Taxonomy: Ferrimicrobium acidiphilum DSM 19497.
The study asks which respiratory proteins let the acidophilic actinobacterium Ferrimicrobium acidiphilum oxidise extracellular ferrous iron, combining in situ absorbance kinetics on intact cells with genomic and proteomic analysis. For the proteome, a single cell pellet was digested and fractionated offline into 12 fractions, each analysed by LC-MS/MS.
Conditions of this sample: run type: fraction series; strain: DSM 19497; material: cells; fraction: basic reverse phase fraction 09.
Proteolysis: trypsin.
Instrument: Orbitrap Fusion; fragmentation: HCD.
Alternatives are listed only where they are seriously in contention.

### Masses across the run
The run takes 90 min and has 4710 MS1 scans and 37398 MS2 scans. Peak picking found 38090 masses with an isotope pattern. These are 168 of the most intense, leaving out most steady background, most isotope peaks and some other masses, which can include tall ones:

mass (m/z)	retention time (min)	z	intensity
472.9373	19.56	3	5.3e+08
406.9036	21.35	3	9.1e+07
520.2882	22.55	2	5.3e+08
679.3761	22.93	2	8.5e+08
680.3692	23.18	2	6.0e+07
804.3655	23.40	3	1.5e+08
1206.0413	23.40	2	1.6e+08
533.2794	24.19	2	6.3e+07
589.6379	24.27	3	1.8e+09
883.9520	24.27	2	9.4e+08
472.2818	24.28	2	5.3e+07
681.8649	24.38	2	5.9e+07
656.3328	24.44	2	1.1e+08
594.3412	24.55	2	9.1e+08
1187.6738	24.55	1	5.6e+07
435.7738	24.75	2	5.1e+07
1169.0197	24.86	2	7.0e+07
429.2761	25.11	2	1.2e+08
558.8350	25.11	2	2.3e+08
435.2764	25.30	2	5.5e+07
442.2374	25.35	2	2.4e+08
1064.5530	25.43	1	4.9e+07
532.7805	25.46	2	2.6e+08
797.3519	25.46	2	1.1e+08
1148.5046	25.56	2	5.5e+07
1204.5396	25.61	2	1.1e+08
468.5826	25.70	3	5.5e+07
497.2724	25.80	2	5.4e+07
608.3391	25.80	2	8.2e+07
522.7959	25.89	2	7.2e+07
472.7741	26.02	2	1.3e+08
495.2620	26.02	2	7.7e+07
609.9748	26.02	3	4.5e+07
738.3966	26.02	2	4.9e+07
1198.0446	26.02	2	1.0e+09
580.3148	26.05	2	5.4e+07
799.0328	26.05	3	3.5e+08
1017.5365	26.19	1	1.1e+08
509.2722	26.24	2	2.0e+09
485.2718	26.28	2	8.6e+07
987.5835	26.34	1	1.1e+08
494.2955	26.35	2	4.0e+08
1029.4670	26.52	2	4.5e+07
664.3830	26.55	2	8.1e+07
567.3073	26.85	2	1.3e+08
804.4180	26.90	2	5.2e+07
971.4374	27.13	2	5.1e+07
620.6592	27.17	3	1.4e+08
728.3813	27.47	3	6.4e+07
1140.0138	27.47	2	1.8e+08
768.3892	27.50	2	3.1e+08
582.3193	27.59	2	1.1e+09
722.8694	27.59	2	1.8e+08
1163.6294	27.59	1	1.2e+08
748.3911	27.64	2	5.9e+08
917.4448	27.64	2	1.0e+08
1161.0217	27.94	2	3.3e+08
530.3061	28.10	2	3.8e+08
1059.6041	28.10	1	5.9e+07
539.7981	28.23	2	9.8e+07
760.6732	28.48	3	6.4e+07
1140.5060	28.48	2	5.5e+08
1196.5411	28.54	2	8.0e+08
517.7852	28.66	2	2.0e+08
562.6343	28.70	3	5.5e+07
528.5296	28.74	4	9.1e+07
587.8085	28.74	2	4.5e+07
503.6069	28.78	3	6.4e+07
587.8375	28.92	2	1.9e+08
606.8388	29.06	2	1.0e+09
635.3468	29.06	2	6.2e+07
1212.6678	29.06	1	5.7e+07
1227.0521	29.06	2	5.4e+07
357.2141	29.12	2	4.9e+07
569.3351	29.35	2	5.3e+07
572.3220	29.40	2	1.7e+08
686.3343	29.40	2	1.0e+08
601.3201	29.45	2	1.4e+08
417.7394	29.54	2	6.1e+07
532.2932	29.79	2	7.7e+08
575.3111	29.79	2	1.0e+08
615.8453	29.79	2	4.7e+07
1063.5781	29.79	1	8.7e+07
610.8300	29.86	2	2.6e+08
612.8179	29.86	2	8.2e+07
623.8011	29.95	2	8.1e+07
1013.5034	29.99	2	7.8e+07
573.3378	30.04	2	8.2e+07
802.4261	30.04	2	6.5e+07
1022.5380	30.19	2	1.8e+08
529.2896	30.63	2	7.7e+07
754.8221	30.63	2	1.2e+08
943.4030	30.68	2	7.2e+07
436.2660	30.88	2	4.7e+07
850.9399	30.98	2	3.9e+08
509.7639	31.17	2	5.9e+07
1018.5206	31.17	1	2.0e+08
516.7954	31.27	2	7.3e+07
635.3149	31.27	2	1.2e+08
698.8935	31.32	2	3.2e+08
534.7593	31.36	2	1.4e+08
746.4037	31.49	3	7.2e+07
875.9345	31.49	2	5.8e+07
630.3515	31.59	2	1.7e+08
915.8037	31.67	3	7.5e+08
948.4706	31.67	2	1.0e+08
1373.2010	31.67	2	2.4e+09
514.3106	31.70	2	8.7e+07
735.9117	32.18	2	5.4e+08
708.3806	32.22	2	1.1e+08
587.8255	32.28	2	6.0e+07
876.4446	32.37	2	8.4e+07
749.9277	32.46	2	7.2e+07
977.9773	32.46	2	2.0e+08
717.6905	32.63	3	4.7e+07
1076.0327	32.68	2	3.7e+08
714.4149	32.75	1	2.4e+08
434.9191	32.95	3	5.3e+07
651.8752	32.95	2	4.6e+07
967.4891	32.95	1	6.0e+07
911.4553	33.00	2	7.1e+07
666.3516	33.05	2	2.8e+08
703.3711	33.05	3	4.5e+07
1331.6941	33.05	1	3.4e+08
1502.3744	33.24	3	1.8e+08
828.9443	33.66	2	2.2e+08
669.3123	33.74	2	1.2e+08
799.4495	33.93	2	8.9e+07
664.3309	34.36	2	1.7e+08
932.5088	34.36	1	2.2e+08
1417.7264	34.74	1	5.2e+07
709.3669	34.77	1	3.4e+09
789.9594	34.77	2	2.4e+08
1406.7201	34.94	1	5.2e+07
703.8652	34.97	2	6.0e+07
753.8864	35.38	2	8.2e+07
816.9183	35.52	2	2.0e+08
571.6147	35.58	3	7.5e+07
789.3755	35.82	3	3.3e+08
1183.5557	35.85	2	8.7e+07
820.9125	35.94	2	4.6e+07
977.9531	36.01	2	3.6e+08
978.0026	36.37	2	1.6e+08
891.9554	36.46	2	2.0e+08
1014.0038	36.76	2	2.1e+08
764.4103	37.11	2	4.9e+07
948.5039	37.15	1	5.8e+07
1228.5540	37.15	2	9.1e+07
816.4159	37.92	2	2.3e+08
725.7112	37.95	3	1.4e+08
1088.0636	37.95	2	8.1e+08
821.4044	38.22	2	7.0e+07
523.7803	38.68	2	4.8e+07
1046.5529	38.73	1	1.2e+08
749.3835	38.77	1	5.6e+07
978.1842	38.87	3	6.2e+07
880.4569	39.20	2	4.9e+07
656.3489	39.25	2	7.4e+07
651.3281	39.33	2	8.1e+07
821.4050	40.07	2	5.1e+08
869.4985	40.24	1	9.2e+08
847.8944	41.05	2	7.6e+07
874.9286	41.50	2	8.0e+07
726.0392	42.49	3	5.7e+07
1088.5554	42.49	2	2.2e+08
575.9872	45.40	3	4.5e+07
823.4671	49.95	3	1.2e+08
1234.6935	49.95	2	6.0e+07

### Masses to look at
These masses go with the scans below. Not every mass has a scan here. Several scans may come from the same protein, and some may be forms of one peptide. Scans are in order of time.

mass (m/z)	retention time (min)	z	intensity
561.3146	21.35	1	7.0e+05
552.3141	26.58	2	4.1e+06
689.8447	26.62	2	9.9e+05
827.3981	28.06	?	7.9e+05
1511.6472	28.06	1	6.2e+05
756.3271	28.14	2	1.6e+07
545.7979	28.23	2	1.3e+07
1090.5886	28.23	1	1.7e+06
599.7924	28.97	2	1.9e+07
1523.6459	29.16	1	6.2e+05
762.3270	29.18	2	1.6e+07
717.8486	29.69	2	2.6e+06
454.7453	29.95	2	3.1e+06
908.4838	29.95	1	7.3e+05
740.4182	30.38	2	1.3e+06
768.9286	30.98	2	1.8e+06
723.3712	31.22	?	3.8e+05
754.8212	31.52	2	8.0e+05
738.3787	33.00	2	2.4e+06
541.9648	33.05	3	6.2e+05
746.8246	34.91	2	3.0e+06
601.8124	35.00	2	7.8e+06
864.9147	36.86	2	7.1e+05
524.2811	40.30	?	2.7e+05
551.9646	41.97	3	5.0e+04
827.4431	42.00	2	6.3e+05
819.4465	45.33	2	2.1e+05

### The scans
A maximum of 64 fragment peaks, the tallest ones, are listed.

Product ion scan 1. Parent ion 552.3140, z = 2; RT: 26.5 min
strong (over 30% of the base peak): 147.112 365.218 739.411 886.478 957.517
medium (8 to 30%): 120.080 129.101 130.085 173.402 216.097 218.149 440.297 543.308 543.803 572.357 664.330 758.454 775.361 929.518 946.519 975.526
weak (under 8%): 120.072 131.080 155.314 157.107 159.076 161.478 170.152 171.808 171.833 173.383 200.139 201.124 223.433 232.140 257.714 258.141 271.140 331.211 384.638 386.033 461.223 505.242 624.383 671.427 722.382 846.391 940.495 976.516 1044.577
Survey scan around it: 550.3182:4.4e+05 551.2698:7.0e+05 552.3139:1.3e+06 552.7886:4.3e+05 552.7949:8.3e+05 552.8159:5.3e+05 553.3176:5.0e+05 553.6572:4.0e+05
Proposed sequence: RLGLPSDFAK
Chance of being right: 0.99
Could also be: none found
Source protein: 3-oxoacyl-[acyl-carrier-protein] reductase FabG (fabG1, A0A0D8FXX1)
Labelled peaks: 147.112 (y1) | 218.149 (y2) | 365.218 (y3) | 664.330 (y6) | 440.297 (b4) | 624.383 (b6) | 739.411 (b7) | 886.478 (b8) | 957.517 (b9) | 129.101 (y1-H2O) | 130.085 (y1-NH3) | 200.139 (y2-H2O) | 201.124 (y2-NH3) | 929.518 (y9-H2O) | 722.382 (b7-NH3) | 940.495 (b9-NH3) | 543.308 (parent-H2O++) | 543.803 (parent-NH3++) | 120.080 (imm. F)

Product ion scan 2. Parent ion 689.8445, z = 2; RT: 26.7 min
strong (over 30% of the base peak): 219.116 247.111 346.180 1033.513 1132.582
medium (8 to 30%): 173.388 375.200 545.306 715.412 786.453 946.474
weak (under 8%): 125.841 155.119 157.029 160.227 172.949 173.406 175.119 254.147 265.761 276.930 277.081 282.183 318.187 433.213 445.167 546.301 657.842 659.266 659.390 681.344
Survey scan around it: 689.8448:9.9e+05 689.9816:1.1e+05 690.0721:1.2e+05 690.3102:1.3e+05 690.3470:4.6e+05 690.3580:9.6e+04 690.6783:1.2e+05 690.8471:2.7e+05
Proposed sequence: M(ox)VVSC(cam)AGIGIAER
Chance of being right: 0.99
Could also be: none found
Source protein: 3-oxoacyl-[acyl-carrier-protein] reductase FabG (fabG1, A0A0D8FXX1)
Labelled peaks: 175.119 (y1) | 375.200 (y3) | 545.306 (y5) | 715.412 (y7) | 786.453 (y8) | 946.474 (y9) | 1033.513 (y10) | 1132.582 (y11) | 247.111 (b2) | 346.180 (b3) | 433.213 (b4) | 282.183 (b3-CH4SO) | 219.116 (a2) | 318.187 (a3)

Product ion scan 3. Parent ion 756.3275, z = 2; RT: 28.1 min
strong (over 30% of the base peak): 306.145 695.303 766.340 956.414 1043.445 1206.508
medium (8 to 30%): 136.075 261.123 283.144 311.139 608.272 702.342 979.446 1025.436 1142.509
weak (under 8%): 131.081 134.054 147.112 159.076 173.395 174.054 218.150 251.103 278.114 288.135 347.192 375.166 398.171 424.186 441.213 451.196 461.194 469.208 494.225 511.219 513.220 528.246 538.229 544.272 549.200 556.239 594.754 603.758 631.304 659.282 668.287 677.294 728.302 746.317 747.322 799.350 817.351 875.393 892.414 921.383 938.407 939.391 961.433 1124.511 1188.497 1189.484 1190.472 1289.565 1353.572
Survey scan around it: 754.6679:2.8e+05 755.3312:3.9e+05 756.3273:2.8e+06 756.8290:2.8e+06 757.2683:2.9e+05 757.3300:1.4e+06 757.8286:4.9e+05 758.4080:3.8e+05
Proposed sequence: SAFYSW(kyn)ASNM(ox)EAK
Chance of being right: 0.90
Could also be: none found
Source protein: cytochrome-c oxidase (ctaC2, A0A0D8FR91)
Labelled peaks: 147.112 (y1) | 218.150 (y2) | 347.192 (y3) | 494.225 (y4) | 608.272 (y5) | 695.303 (y6) | 766.340 (y7) | 956.414 (y8) | 1043.445 (y9) | 1206.508 (y10) | 603.758 (y10++) | 1353.572 (y11) | 677.294 (y11++) | 159.076 (b2) | 306.145 (b3) | 469.208 (b4) | 556.239 (b5) | 746.317 (b6) | 817.351 (b7) | 544.272 (y5-CH4SO) | 631.304 (y6-CH4SO) | 702.342 (y7-CH4SO) | 892.414 (y8-CH4SO) | 938.407 (y8-H2O) | 939.391 (y8-NH3) | 979.446 (y9-CH4SO) | 1025.436 (y9-H2O) | 513.220 (y9-H2O++) | 1142.509 (y10-CH4SO) | 1188.497 (y10-H2O) | 1189.484 (y10-NH3) | 594.754 (y10-H2O++) | 668.287 (y11-H2O++) | 288.135 (b3-H2O) | 451.196 (b4-H2O) | 538.229 (b5-H2O) | 728.302 (b6-H2O) | 131.081 (a2) | 441.213 (a4) | 528.246 (a5) | 747.322 (parent-H2O++) | 251.103 (int(YS)) | 278.114 (int(SW(kyn))) | 283.144 (int(FY-CO)) | 311.139 (int(FY)) | 398.171 (int(FYS)) | 136.075 (imm. Y)

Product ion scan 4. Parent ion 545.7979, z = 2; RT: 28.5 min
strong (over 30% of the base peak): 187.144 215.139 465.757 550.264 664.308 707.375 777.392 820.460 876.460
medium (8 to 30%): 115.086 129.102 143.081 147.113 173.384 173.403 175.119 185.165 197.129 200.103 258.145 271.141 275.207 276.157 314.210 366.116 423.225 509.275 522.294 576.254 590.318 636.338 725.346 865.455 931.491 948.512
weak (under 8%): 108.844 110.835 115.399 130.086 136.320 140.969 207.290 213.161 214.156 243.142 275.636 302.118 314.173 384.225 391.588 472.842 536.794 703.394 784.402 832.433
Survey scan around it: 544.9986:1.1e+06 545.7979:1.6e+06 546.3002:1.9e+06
Proposed sequence: TLVINPYDR
Chance of being right: 0.99
Could also be: none found
Source protein: Ribosome-recycling factor (frr, A0A0D8FWE9)
Labelled peaks: 175.119 (y1) | 550.264 (y4) | 275.636 (y4++) | 664.308 (y5) | 777.392 (y6) | 876.460 (y7) | 215.139 (b2) | 314.210 (b3) | 197.129 (b2-H2O) | 187.144 (a2) | 536.794 (parent-H2O++) | 185.165 (int(LV-CO)) | 213.161 (int(LV))

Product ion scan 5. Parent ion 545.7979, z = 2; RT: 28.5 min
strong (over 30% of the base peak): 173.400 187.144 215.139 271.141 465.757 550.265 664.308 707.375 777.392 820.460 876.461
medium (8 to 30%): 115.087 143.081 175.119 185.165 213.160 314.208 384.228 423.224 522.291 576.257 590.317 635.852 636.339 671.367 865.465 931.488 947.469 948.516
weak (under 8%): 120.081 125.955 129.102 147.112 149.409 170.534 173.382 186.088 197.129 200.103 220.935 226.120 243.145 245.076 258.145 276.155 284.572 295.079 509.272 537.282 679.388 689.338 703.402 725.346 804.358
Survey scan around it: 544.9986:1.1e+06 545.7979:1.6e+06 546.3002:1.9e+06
The same precursor as scan 4 and at about the same time. The peaks in common include that scan's b2, b3, y1, y4, y5, y6 and y7.
Proposed sequence: TLVINPYDR
Chance of being right: 0.99
Could also be: none found
Source protein: Ribosome-recycling factor (frr, A0A0D8FWE9)
Labelled peaks: 175.119 (y1) | 550.265 (y4) | 664.308 (y5) | 777.392 (y6) | 876.461 (y7) | 215.139 (b2) | 314.208 (b3) | 197.129 (b2-H2O) | 187.144 (a2) | 537.282 (parent-NH3++) | 185.165 (int(LV-CO)) | 213.160 (int(LV))

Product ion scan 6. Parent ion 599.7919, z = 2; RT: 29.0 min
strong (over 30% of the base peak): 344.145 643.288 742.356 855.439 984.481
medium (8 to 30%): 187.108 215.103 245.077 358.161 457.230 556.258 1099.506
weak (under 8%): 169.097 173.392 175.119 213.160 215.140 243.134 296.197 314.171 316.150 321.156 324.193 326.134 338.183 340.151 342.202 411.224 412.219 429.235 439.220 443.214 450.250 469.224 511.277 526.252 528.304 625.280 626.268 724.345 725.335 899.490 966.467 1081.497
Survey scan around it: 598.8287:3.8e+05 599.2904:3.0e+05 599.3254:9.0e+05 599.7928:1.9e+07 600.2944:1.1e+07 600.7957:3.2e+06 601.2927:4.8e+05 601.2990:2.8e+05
Proposed sequence: VDELVSSMYR
Chance of being right: 0.99
Could also be: none found
Source protein: Vegetative protein 296 (sufC2, A0A0D8FY49)
Labelled peaks: 175.119 (y1) | 338.183 (y2) | 469.224 (y3) | 556.258 (y4) | 643.288 (y5) | 742.356 (y6) | 855.439 (y7) | 984.481 (y8) | 1099.506 (y9) | 215.103 (b2) | 344.145 (b3) | 457.230 (b4) | 321.156 (y2-NH3) | 625.280 (y5-H2O) | 724.345 (y6-H2O) | 725.335 (y6-NH3) | 966.467 (y8-H2O) | 1081.497 (y9-H2O) | 326.134 (b3-H2O) | 439.220 (b4-H2O) | 187.108 (a2) | 316.150 (a3) | 429.235 (a4) | 213.160 (int(LV)) | 215.140 (int(EL-CO)) | 243.134 (int(EL)) | 245.077 (int(DE)) | 324.193 (int(ELV-H2O)) | 340.151 (int(DEL-H2O)) | 342.202 (int(ELV)) | 358.161 (int(DEL))

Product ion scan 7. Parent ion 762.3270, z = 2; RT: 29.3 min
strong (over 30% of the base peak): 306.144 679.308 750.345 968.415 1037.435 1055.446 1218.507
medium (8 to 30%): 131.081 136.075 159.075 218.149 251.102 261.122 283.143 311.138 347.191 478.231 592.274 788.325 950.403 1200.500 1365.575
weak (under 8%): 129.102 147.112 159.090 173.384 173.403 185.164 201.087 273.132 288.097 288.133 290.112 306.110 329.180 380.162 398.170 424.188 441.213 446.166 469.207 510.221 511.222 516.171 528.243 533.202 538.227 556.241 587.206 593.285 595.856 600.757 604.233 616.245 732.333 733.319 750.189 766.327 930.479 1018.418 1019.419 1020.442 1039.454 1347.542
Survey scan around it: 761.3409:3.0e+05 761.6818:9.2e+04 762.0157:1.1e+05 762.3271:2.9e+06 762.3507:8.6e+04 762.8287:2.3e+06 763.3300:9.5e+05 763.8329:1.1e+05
Compared with scan 3, this peptide measures about 12.00 Da heavier. Recurring here: that scan's b2, b3, b4, b5, y1, y2 and y3. Moved by the same mass: that scan's y8 to 968.415, y9 to 1055.446, y10 to 1218.507, y11 to 1365.575.
Proposed sequence: SAFYSW(diox)ASNMEAK
Chance of being right: 0.90
Could also be: none found
Source protein: cytochrome-c oxidase (ctaC2, A0A0D8FR91)
Labelled peaks: 147.112 (y1) | 218.149 (y2) | 347.191 (y3) | 478.231 (y4) | 592.274 (y5) | 679.308 (y6) | 750.345 (y7) | 968.415 (y8) | 1055.446 (y9) | 1218.507 (y10) | 1365.575 (y11) | 159.075 (b2) | 306.144 (b3) | 469.207 (b4) | 556.241 (b5) | 129.102 (y1-H2O) | 329.180 (y3-H2O) | 732.333 (y7-H2O) | 733.319 (y7-NH3) | 950.403 (y8-H2O) | 1037.435 (y9-H2O) | 1200.500 (y10-H2O) | 600.757 (y10-H2O++) | 288.133 (b3-H2O) | 538.227 (b5-H2O) | 131.081 (a2) | 441.213 (a4) | 528.243 (a5) | 201.087 (int(EA)) | 251.102 (int(YS)) | 283.143 (int(FY-CO)) | 288.097 (int(SW(diox)-H2O)) | 290.112 (int(W(diox)A)) | 306.110 (int(SW(diox))) | 311.138 (int(FY)) | 380.162 (int(FYS-H2O)) | 398.170 (int(FYS)) | 446.166 (int(NMEA)) | 136.075 (imm. Y) | 159.090 (imm. W)

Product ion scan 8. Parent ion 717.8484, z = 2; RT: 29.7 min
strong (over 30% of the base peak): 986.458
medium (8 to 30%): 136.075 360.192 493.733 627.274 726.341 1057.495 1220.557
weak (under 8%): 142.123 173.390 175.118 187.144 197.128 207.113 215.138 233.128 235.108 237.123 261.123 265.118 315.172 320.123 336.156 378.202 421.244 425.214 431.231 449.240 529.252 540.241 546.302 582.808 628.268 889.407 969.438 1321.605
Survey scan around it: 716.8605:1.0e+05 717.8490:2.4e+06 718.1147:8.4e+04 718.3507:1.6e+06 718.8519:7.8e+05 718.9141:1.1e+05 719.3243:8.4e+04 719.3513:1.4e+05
Proposed sequence: ITYAPYVSDYSR
Chance of being right: 0.99
Could also be: none found
Source protein: Permease for cytosine/purine, uracil, thiamine, allantoin (FEAC_11380, A0A0D8FXL2)
Labelled peaks: 175.118 (y1) | 425.214 (y3) | 540.241 (y4) | 627.274 (y5) | 726.341 (y6) | 889.407 (y7) | 986.458 (y8) | 493.733 (y8++) | 1057.495 (y9) | 529.252 (y9++) | 1220.557 (y10) | 1321.605 (y11) | 215.138 (b2) | 378.202 (b3) | 449.240 (b4) | 969.438 (y8-NH3) | 197.128 (b2-H2O) | 360.192 (b3-H2O) | 431.231 (b4-H2O) | 187.144 (a2) | 421.244 (a4) | 207.113 (int(YA-CO)) | 233.128 (int(PY-CO)) | 235.108 (int(YA)) | 237.123 (int(TY-CO)) | 261.123 (int(PY)) | 265.118 (int(TY)) | 336.156 (int(TYA)) | 136.075 (imm. Y)

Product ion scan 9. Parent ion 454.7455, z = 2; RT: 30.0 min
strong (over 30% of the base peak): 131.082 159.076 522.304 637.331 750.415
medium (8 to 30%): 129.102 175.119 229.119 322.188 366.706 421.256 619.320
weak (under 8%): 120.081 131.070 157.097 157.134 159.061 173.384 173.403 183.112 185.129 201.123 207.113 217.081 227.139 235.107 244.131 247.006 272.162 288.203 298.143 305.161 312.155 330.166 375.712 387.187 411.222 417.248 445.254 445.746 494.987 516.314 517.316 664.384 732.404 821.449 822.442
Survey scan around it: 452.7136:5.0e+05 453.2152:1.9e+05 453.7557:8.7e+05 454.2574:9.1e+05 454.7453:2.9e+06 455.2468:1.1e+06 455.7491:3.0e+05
Proposed sequence: SALDTVFR
Chance of being right: 0.99
Could also be: none found
Source protein: Cell shape-determining protein MreC (mreC, A0A0D8FXX3)
Labelled peaks: 175.119 (y1) | 322.188 (y2) | 421.256 (y3) | 522.304 (y4) | 637.331 (y5) | 750.415 (y6) | 375.712 (y6++) | 821.449 (y7) | 159.076 (b2) | 272.162 (b3) | 387.187 (b4) | 305.161 (y2-NH3) | 619.320 (y5-H2O) | 732.404 (y6-H2O) | 366.706 (y6-H2O++) | 131.082 (a2) | 157.134 (int(AL-CO)) | 183.112 (int(TV-H2O)) | 185.129 (int(AL)) | 201.123 (int(TV)) | 217.081 (int(DT)) | 229.119 (int(LD)) | 312.155 (int(LDT-H2O)) | 330.166 (int(LDT)) | 120.081 (imm. F)

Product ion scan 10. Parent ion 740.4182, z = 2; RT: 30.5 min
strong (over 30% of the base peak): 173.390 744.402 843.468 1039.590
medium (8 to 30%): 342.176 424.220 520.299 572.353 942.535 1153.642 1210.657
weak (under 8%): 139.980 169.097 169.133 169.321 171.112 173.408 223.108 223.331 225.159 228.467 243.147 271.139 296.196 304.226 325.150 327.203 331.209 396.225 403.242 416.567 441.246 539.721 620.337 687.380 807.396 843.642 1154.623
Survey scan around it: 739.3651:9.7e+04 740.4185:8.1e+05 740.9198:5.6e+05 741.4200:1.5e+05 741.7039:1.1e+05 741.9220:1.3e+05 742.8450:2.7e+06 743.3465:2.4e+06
Proposed sequence: VAVGNPVVGDAGLVGR
Chance of being right: 0.99
Could also be: none found
Source protein: Cell shape-determining protein MreC (mreC, A0A0D8FXX3)
Labelled peaks: 331.209 (y3) | 572.353 (y6) | 687.380 (y7) | 744.402 (y8) | 843.468 (y9) | 942.535 (y10) | 1039.590 (y11) | 520.299 (y11++) | 1153.642 (y12) | 1210.657 (y13) | 171.112 (b2) | 327.203 (b4) | 441.246 (b5) | 424.220 (b5-NH3) | 620.337 (b7-NH3) | 271.139 (int(VGN)) | 296.196 (int(PVV)) | 342.176 (int(AVGN))

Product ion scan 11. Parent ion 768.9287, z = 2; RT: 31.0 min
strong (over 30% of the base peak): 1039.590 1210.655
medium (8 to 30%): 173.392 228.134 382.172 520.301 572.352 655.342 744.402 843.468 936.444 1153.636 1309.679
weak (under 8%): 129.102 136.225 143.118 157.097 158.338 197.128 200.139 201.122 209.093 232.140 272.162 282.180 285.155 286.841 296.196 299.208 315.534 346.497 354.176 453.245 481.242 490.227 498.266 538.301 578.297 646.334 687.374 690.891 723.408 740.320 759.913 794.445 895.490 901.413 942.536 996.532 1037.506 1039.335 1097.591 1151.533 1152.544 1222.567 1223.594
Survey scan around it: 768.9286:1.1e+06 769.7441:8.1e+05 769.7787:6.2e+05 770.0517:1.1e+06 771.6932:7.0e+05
Against scan 10, the neutral mass is about 57.02 Da heavier. The peaks in common include that scan's y7, y8, y9, y10, y11, y11++, y12 and y13. Moved by the same mass: scan 10's b2 to 228.134 (b3 here), b5 to 498.266 (b6 here).
Proposed sequence: GVAVGNPVVGDAGLVGR
Chance of being right: 0.99
Could also be: none found
Source protein: Cell shape-determining protein MreC (mreC, A0A0D8FXX3)
Labelled peaks: 232.140 (y2) | 572.352 (y6) | 687.374 (y7) | 744.402 (y8) | 843.468 (y9) | 942.536 (y10) | 1039.590 (y11) | 520.301 (y11++) | 1153.636 (y12) | 1210.655 (y13) | 690.891 (y15++) | 157.097 (b2) | 228.134 (b3) | 498.266 (b6) | 481.242 (b6-NH3) | 578.297 (b7-NH3) | 129.102 (a2) | 200.139 (a3) | 197.128 (int(PV)) | 296.196 (int(PVV))

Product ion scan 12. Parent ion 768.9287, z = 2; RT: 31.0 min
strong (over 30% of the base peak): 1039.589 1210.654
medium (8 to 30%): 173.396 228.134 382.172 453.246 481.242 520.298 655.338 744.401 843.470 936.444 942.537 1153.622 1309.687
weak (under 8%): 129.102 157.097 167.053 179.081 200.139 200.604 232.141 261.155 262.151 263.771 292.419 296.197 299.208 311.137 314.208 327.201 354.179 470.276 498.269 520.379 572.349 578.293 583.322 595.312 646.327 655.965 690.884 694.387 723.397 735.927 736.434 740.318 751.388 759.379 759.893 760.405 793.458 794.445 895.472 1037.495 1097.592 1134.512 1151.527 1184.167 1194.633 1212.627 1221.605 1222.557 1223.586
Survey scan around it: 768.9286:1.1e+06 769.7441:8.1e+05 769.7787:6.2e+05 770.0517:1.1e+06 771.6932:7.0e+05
Same precursor as scan 11 and at about the same time. Shared peaks include scan 11's y8, y9, y10, y11, y11++, y12, y13 and y15++.
Proposed sequence: GVAVGNPVVGDAGLVGR
Chance of being right: 0.99
Could also be: none found
Source protein: Cell shape-determining protein MreC (mreC, A0A0D8FXX3)
Labelled peaks: 232.141 (y2) | 572.349 (y6) | 744.401 (y8) | 843.470 (y9) | 942.537 (y10) | 1039.589 (y11) | 520.298 (y11++) | 1153.622 (y12) | 1210.654 (y13) | 690.884 (y15++) | 157.097 (b2) | 228.134 (b3) | 327.201 (b4) | 498.269 (b6) | 694.387 (b8) | 793.458 (b9) | 481.242 (b6-NH3) | 578.293 (b7-NH3) | 129.102 (a2) | 200.139 (a3) | 299.208 (a4) | 296.197 (int(PVV))

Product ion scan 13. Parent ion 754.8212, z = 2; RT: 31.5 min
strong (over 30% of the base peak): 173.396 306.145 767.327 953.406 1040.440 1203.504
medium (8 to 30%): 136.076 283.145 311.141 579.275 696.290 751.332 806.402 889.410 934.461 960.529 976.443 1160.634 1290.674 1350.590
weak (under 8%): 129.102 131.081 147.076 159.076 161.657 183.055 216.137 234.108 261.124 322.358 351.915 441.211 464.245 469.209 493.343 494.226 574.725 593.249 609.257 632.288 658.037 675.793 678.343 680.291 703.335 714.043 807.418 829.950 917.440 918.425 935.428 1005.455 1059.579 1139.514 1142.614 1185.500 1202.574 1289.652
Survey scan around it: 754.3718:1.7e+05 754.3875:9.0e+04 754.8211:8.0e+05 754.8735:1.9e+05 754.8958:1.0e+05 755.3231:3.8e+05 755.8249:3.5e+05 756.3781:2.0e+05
Relative to scan 3, this peptide measures about 3.01 Da lighter. Recurring here: that scan's b2, b3, b4 and y4. Moved by the same mass, divided by the ion's charge: scan 3's y8 to 953.406, y9 to 1040.440, y10 to 1203.504, y11++ to 675.793.
Proposed sequence: SAFYSWASN(deam)M(ox)EAK
Chance of being right: 0.98
Could also be: none found
Source protein: cytochrome-c oxidase (ctaC2, A0A0D8FR91)
Labelled peaks: 494.226 (y4) | 609.257 (y5) | 696.290 (y6) | 767.327 (y7) | 953.406 (y8) | 1040.440 (y9) | 1203.504 (y10) | 675.793 (y11++) | 159.076 (b2) | 306.145 (b3) | 469.209 (b4) | 129.102 (y1-H2O) | 632.288 (y6-CH4SO) | 889.410 (y8-CH4SO) | 976.443 (y9-CH4SO) | 1185.500 (y10-H2O) | 593.249 (y10-H2O++) | 131.081 (a2) | 441.211 (a4) | 283.145 (int(FY-CO)) | 311.141 (int(FY)) | 136.076 (imm. Y)

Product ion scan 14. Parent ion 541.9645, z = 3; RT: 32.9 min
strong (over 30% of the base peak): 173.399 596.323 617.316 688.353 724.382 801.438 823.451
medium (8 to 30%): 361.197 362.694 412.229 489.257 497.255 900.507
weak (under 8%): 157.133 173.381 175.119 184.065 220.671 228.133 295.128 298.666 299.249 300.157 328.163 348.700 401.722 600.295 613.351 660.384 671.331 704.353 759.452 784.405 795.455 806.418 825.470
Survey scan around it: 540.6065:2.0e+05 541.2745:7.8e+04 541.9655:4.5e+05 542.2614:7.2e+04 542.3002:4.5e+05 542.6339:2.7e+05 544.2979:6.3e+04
Proposed sequence: HM(ox)LVVQVIAQQWR
Chance of being right: 0.99
Could also be: none found
Source protein: cytochrome-c oxidase (ctaC2, A0A0D8FR91)
Labelled peaks: 175.119 (y1) | 361.197 (y2) | 489.257 (y3) | 617.316 (y4) | 688.353 (y5) | 801.438 (y6) | 900.507 (y7) | 497.255 (b4) | 596.323 (b5) | 298.666 (b5++) | 724.382 (b6) | 362.694 (b6++) | 823.451 (b7) | 412.229 (b7++) | 600.295 (y4-NH3) | 671.331 (y5-NH3) | 784.405 (y6-NH3) | 660.384 (b6-CH4SO) | 759.452 (b7-CH4SO) | 806.418 (b7-NH3) | 795.455 (a7) | 228.133 (int(VQ)) | 328.163 (int(AQQ))

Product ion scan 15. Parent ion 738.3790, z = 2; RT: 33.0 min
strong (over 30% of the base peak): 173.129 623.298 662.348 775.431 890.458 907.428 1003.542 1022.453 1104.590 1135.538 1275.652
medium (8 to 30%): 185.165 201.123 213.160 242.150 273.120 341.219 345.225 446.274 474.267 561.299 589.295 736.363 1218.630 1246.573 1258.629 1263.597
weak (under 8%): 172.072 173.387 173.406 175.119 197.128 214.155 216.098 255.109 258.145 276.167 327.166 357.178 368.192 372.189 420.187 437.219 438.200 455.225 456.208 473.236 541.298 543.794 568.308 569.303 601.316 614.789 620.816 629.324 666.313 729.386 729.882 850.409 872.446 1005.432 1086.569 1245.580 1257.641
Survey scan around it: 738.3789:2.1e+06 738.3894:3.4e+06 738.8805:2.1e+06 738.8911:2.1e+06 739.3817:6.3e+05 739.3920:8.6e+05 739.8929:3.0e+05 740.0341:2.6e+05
Proposed sequence: VIQIDGNFDEGLR
Chance of being right: 0.99
Could also be: none found
Source protein: Threonine synthase (thrC, A0A0D8FX78)
Labelled peaks: 175.119 (y1) | 345.225 (y3) | 474.267 (y4) | 589.295 (y5) | 736.363 (y6) | 850.409 (y7) | 907.428 (y8) | 1022.453 (y9) | 1135.538 (y10) | 1263.597 (y11) | 213.160 (b2) | 341.219 (b3) | 1005.432 (y9-NH3) | 1245.580 (y11-H2O) | 1246.573 (y11-NH3) | 623.298 (y11-H2O++) | 185.165 (a2) | 357.178 (int(QID))
Apparently also in the isolation window: SLGNTLDLTDAVTR, 2+, precursor 738.39. Ions: 201.123 (b2) | 258.145 (b3) | 276.167 (y2) | 372.189 (b4) | 446.274 (y4) | 473.236 (b5) | 561.299 (y5) | 662.348 (y6) | 775.431 (y7) | 890.458 (y8) | 1003.542 (y9) | 1104.590 (y10) | 1218.630 (y11) | 1275.652 (y12)

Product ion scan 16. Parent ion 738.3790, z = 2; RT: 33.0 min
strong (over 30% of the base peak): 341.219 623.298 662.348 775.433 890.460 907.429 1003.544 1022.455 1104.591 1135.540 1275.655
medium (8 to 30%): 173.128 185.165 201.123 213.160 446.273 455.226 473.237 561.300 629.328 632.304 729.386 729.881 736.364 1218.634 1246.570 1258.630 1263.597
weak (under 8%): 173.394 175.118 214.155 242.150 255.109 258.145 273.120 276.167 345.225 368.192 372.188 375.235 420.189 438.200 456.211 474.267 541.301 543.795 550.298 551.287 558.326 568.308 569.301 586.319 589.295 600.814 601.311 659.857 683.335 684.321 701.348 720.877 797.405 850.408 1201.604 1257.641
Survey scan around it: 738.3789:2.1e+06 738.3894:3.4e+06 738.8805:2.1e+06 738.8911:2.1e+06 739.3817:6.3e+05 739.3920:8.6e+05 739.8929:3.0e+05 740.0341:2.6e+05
The same precursor as scan 15 and at about the same time. Shared peaks include that scan's y4, y5, y6, y7, y8, y9, y10 and y11.
Proposed sequence: VIQIDGNFDEGLR
Chance of being right: 0.99
Could also be: none found
Source protein: Threonine synthase (thrC, A0A0D8FX78)
Labelled peaks: 175.118 (y1) | 345.225 (y3) | 474.267 (y4) | 589.295 (y5) | 736.364 (y6) | 850.408 (y7) | 907.429 (y8) | 1022.455 (y9) | 1135.540 (y10) | 1263.597 (y11) | 632.304 (y11++) | 213.160 (b2) | 341.219 (b3) | 1246.570 (y11-NH3) | 623.298 (y11-H2O++) | 185.165 (a2)
Apparently also in the isolation window: SLGNTLDLTDAVTR, 2+, precursor 738.39. Ions: 201.123 (b2) | 258.145 (b3) | 276.167 (y2) | 372.188 (b4) | 375.235 (y3) | 446.273 (y4) | 473.237 (b5) | 561.300 (y5) | 586.319 (b6) | 662.348 (y6) | 701.348 (b7) | 775.433 (y7) | 890.460 (y8) | 1003.544 (y9) | 1104.591 (y10) | 1218.634 (y11) | 1275.655 (y12)

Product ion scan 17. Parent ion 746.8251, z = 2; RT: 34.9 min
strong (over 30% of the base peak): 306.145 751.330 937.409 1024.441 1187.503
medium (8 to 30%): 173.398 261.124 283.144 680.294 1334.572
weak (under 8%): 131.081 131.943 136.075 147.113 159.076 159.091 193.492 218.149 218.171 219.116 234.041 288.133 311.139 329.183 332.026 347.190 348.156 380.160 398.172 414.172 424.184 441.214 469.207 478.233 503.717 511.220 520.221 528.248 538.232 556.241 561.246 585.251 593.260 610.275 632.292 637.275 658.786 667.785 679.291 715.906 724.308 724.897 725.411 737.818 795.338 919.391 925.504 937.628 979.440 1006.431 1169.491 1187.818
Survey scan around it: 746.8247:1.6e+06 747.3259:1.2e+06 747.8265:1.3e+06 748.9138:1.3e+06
Relative to scan 13, this peptide measures about 15.99 Da lighter. Recurring here: scan 13's b2, b3 and b4. Moved by the same mass: scan 13's y4 to 478.233, y5 to 593.260, y6 to 680.294, y7 to 751.330, y8 to 937.409.
Proposed sequence: SAFYSWASN(deam)MEAK
Chance of being right: 0.99
Could also be: none found
Source protein: cytochrome-c oxidase (ctaC2, A0A0D8FR91)
Labelled peaks: 147.113 (y1) | 218.149 (y2) | 347.190 (y3) | 478.233 (y4) | 593.260 (y5) | 680.294 (y6) | 751.330 (y7) | 937.409 (y8) | 1024.441 (y9) | 1187.503 (y10) | 1334.572 (y11) | 667.785 (y11++) | 159.076 (b2) | 306.145 (b3) | 469.207 (b4) | 556.241 (b5) | 329.183 (y3-H2O) | 919.391 (y8-H2O) | 1006.431 (y9-H2O) | 503.717 (y9-H2O++) | 1169.491 (y10-H2O) | 585.251 (y10-H2O++) | 658.786 (y11-H2O++) | 288.133 (b3-H2O) | 538.232 (b5-H2O) | 724.308 (b6-H2O) | 131.081 (a2) | 441.214 (a4) | 528.248 (a5) | 737.818 (parent-H2O++) | 283.144 (int(FY-CO)) | 311.139 (int(FY)) | 380.160 (int(FYS-H2O)) | 398.172 (int(FYS)) | 136.075 (imm. Y) | 159.091 (imm. W)

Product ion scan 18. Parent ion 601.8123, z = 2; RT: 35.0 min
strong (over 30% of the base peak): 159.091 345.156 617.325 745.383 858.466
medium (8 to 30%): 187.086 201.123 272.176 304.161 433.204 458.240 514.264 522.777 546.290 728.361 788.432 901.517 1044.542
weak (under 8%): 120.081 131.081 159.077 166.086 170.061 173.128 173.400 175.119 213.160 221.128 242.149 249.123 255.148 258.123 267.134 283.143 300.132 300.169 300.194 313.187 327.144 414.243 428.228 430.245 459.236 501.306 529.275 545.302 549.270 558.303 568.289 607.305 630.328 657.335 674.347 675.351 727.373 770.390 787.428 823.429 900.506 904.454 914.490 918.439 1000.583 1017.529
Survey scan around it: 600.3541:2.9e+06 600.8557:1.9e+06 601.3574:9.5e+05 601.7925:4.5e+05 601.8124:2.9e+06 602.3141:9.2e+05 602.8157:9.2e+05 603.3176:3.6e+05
Proposed sequence: SAWLQALEER
Chance of being right: 0.99
Could also be: none found
Source protein: Uncharacterized protein (FEAC_18820, A0A0D8FSZ4)
Labelled peaks: 175.119 (y1) | 304.161 (y2) | 433.204 (y3) | 546.290 (y4) | 617.325 (y5) | 745.383 (y6) | 858.466 (y7) | 1044.542 (y8) | 522.777 (y8++) | 159.077 (b2) | 345.156 (b3) | 458.240 (b4) | 657.335 (b6) | 727.373 (y6-H2O) | 728.361 (y6-NH3) | 514.264 (y8-NH3++) | 327.144 (b3-H2O) | 568.289 (b5-H2O) | 131.081 (a2) | 430.245 (a4) | 242.149 (int(LQ)) | 258.123 (int(AW)) | 272.176 (int(WL-CO)) | 300.169 (int(WL)) | 313.187 (int(LQA)) | 428.228 (int(WLQ)) | 159.091 (imm. W)
Apparently also in the isolation window: NALDFLDAPAR, 2+, precursor 601.81. Ions: 414.243 (y4) | 529.275 (y5) | 674.347 (b6) | 904.454 (y8) | 1017.529 (y9)

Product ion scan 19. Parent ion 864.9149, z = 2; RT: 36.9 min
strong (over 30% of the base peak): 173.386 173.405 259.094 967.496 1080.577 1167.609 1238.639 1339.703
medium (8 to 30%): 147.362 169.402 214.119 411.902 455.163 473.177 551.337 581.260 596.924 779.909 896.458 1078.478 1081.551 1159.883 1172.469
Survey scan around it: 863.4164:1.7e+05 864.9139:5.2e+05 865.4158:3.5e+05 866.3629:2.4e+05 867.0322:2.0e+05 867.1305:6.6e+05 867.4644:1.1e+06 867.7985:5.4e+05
Proposed sequence: EEMTASLAEVNYMIK
Chance of being right: 0.99
Could also be: none found
Source protein: Methyl-accepting chemotaxis protein McpA (mcpA, A0A0D8FWC1)
Labelled peaks: 896.458 (y7) | 967.496 (y8) | 1080.577 (y9) | 1167.609 (y10) | 1238.639 (y11) | 1339.703 (y12) | 259.094 (b2) | 473.177 (b4-H2O) | 214.119 (int(VN))

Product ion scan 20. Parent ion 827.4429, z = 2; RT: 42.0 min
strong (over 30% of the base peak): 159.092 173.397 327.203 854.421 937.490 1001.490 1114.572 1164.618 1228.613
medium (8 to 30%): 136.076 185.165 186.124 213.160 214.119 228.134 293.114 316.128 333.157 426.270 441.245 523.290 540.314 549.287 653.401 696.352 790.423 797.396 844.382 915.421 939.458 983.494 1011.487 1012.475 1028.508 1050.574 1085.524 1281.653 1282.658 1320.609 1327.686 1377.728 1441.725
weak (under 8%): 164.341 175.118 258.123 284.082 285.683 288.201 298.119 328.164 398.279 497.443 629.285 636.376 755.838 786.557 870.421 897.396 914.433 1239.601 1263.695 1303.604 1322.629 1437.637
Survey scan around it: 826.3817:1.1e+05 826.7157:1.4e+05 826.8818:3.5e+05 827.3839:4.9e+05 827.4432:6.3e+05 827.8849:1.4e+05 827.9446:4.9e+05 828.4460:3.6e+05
Proposed sequence: VINVNLFGTFNM(ox)LR
Chance of being right: 0.99
Could also be: none found
Source protein: 3-oxoacyl-[acyl-carrier-protein] reductase FabG (fabG1, A0A0D8FXX1)
Labelled peaks: 175.118 (y1) | 288.201 (y2) | 549.287 (y4) | 696.352 (y5) | 797.396 (y6) | 854.421 (y7) | 1001.490 (y8) | 1114.572 (y9) | 1228.613 (y10) | 1327.686 (y11) | 1441.725 (y12) | 213.160 (b2) | 327.203 (b3) | 426.270 (b4) | 540.314 (b5) | 653.401 (b6) | 790.423 (y7-CH4SO) | 937.490 (y8-CH4SO) | 1050.574 (y9-CH4SO) | 1164.618 (y10-CH4SO) | 1377.728 (y12-CH4SO) | 523.290 (b5-NH3) | 636.376 (b6-NH3) | 185.165 (a2) | 398.279 (a4) | 186.124 (int(NV-CO)) | 214.119 (int(NV)) | 228.134 (int(IN)) | 328.164 (int(NVN)) | 441.245 (int(INVN))

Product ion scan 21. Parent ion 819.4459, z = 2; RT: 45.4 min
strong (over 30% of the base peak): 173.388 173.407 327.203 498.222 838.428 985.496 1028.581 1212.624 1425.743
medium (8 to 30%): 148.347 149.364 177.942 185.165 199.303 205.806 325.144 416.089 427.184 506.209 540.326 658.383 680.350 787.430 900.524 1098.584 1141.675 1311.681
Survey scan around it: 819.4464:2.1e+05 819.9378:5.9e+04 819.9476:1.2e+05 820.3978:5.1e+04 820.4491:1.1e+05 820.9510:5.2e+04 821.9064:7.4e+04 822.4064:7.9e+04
Against scan 20, this peptide measures about 15.99 Da lighter. Recurring here: scan 20's b3. Shifted by that mass: scan 20's y5 to 680.350, y7 to 838.428, y8 to 985.496, y9 to 1098.584, y10 to 1212.624.
Proposed sequence: VINVNLFGTFNMLR
Chance of being right: 0.99
Could also be: none found
Source protein: 3-oxoacyl-[acyl-carrier-protein] reductase FabG (fabG1, A0A0D8FXX1)
Labelled peaks: 680.350 (y5) | 838.428 (y7) | 985.496 (y8) | 1098.584 (y9) | 1212.624 (y10) | 1311.681 (y11) | 1425.743 (y12) | 327.203 (b3) | 185.165 (a2)

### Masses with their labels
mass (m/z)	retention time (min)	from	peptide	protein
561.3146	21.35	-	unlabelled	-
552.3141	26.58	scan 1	RLGLPSDFAK	fabG1
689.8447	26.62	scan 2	M(ox)VVSC(cam)AGIGIAER	fabG1
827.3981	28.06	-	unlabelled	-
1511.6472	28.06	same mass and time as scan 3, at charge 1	SAFYSW(kyn)ASNM(ox)EAK	ctaC2
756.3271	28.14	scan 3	SAFYSW(kyn)ASNM(ox)EAK	ctaC2
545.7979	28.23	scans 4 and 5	TLVINPYDR	frr
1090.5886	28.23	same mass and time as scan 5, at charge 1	TLVINPYDR	frr
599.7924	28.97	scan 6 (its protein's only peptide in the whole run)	VDELVSSMYR	sufC2 (rests on one peptide)
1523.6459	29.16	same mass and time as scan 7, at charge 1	SAFYSW(diox)ASNMEAK	ctaC2
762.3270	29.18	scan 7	SAFYSW(diox)ASNMEAK	ctaC2
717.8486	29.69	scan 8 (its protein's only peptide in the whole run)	ITYAPYVSDYSR	Permease for cytosine/purine, uracil, thiamine, allantoin (A0A0D8FXL2) (rests on one peptide)
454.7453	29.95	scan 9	SALDTVFR	mreC
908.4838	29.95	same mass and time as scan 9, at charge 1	SALDTVFR	mreC
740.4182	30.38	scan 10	VAVGNPVVGDAGLVGR	mreC
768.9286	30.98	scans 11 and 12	GVAVGNPVVGDAGLVGR	mreC
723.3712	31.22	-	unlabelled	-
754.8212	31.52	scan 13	SAFYSWASN(deam)M(ox)EAK	ctaC2
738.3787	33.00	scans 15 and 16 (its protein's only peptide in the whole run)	VIQIDGNFDEGLR	thrC (rests on one peptide)
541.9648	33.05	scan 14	HM(ox)LVVQVIAQQWR	ctaC2
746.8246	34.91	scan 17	SAFYSWASN(deam)MEAK	ctaC2
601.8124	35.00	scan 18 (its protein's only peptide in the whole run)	SAWLQALEER	Uncharacterized protein (A0A0D8FSZ4) (rests on one peptide)
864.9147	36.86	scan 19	EEMTASLAEVNYMIK	mcpA
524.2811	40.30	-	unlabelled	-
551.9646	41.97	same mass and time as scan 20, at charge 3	VINVNLFGTFNM(ox)LR	fabG1
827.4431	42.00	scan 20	VINVNLFGTFNM(ox)LR	fabG1
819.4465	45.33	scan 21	VINVNLFGTFNMLR	fabG1

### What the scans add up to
- Scans 1, 2, 20 and 21: 3 peptides of 3-oxoacyl-[acyl-carrier-protein] reductase FabG (fabG1, A0A0D8FXX1). These scans cover residues 81-93, 110-123 and 218-227 of its 254 residues.
- Scans 3, 7, 13, 14 and 17: 2 peptides of cytochrome-c oxidase (ctaC2, A0A0D8FR91). These scans cover residues 150-162 and 254-266 of its 305 residues.
- Scans 9, 10, 11 and 12: 3 peptides of Cell shape-determining protein MreC (mreC, A0A0D8FXX3). These scans cover residues 50-57 and 143-159 of its 277 residues.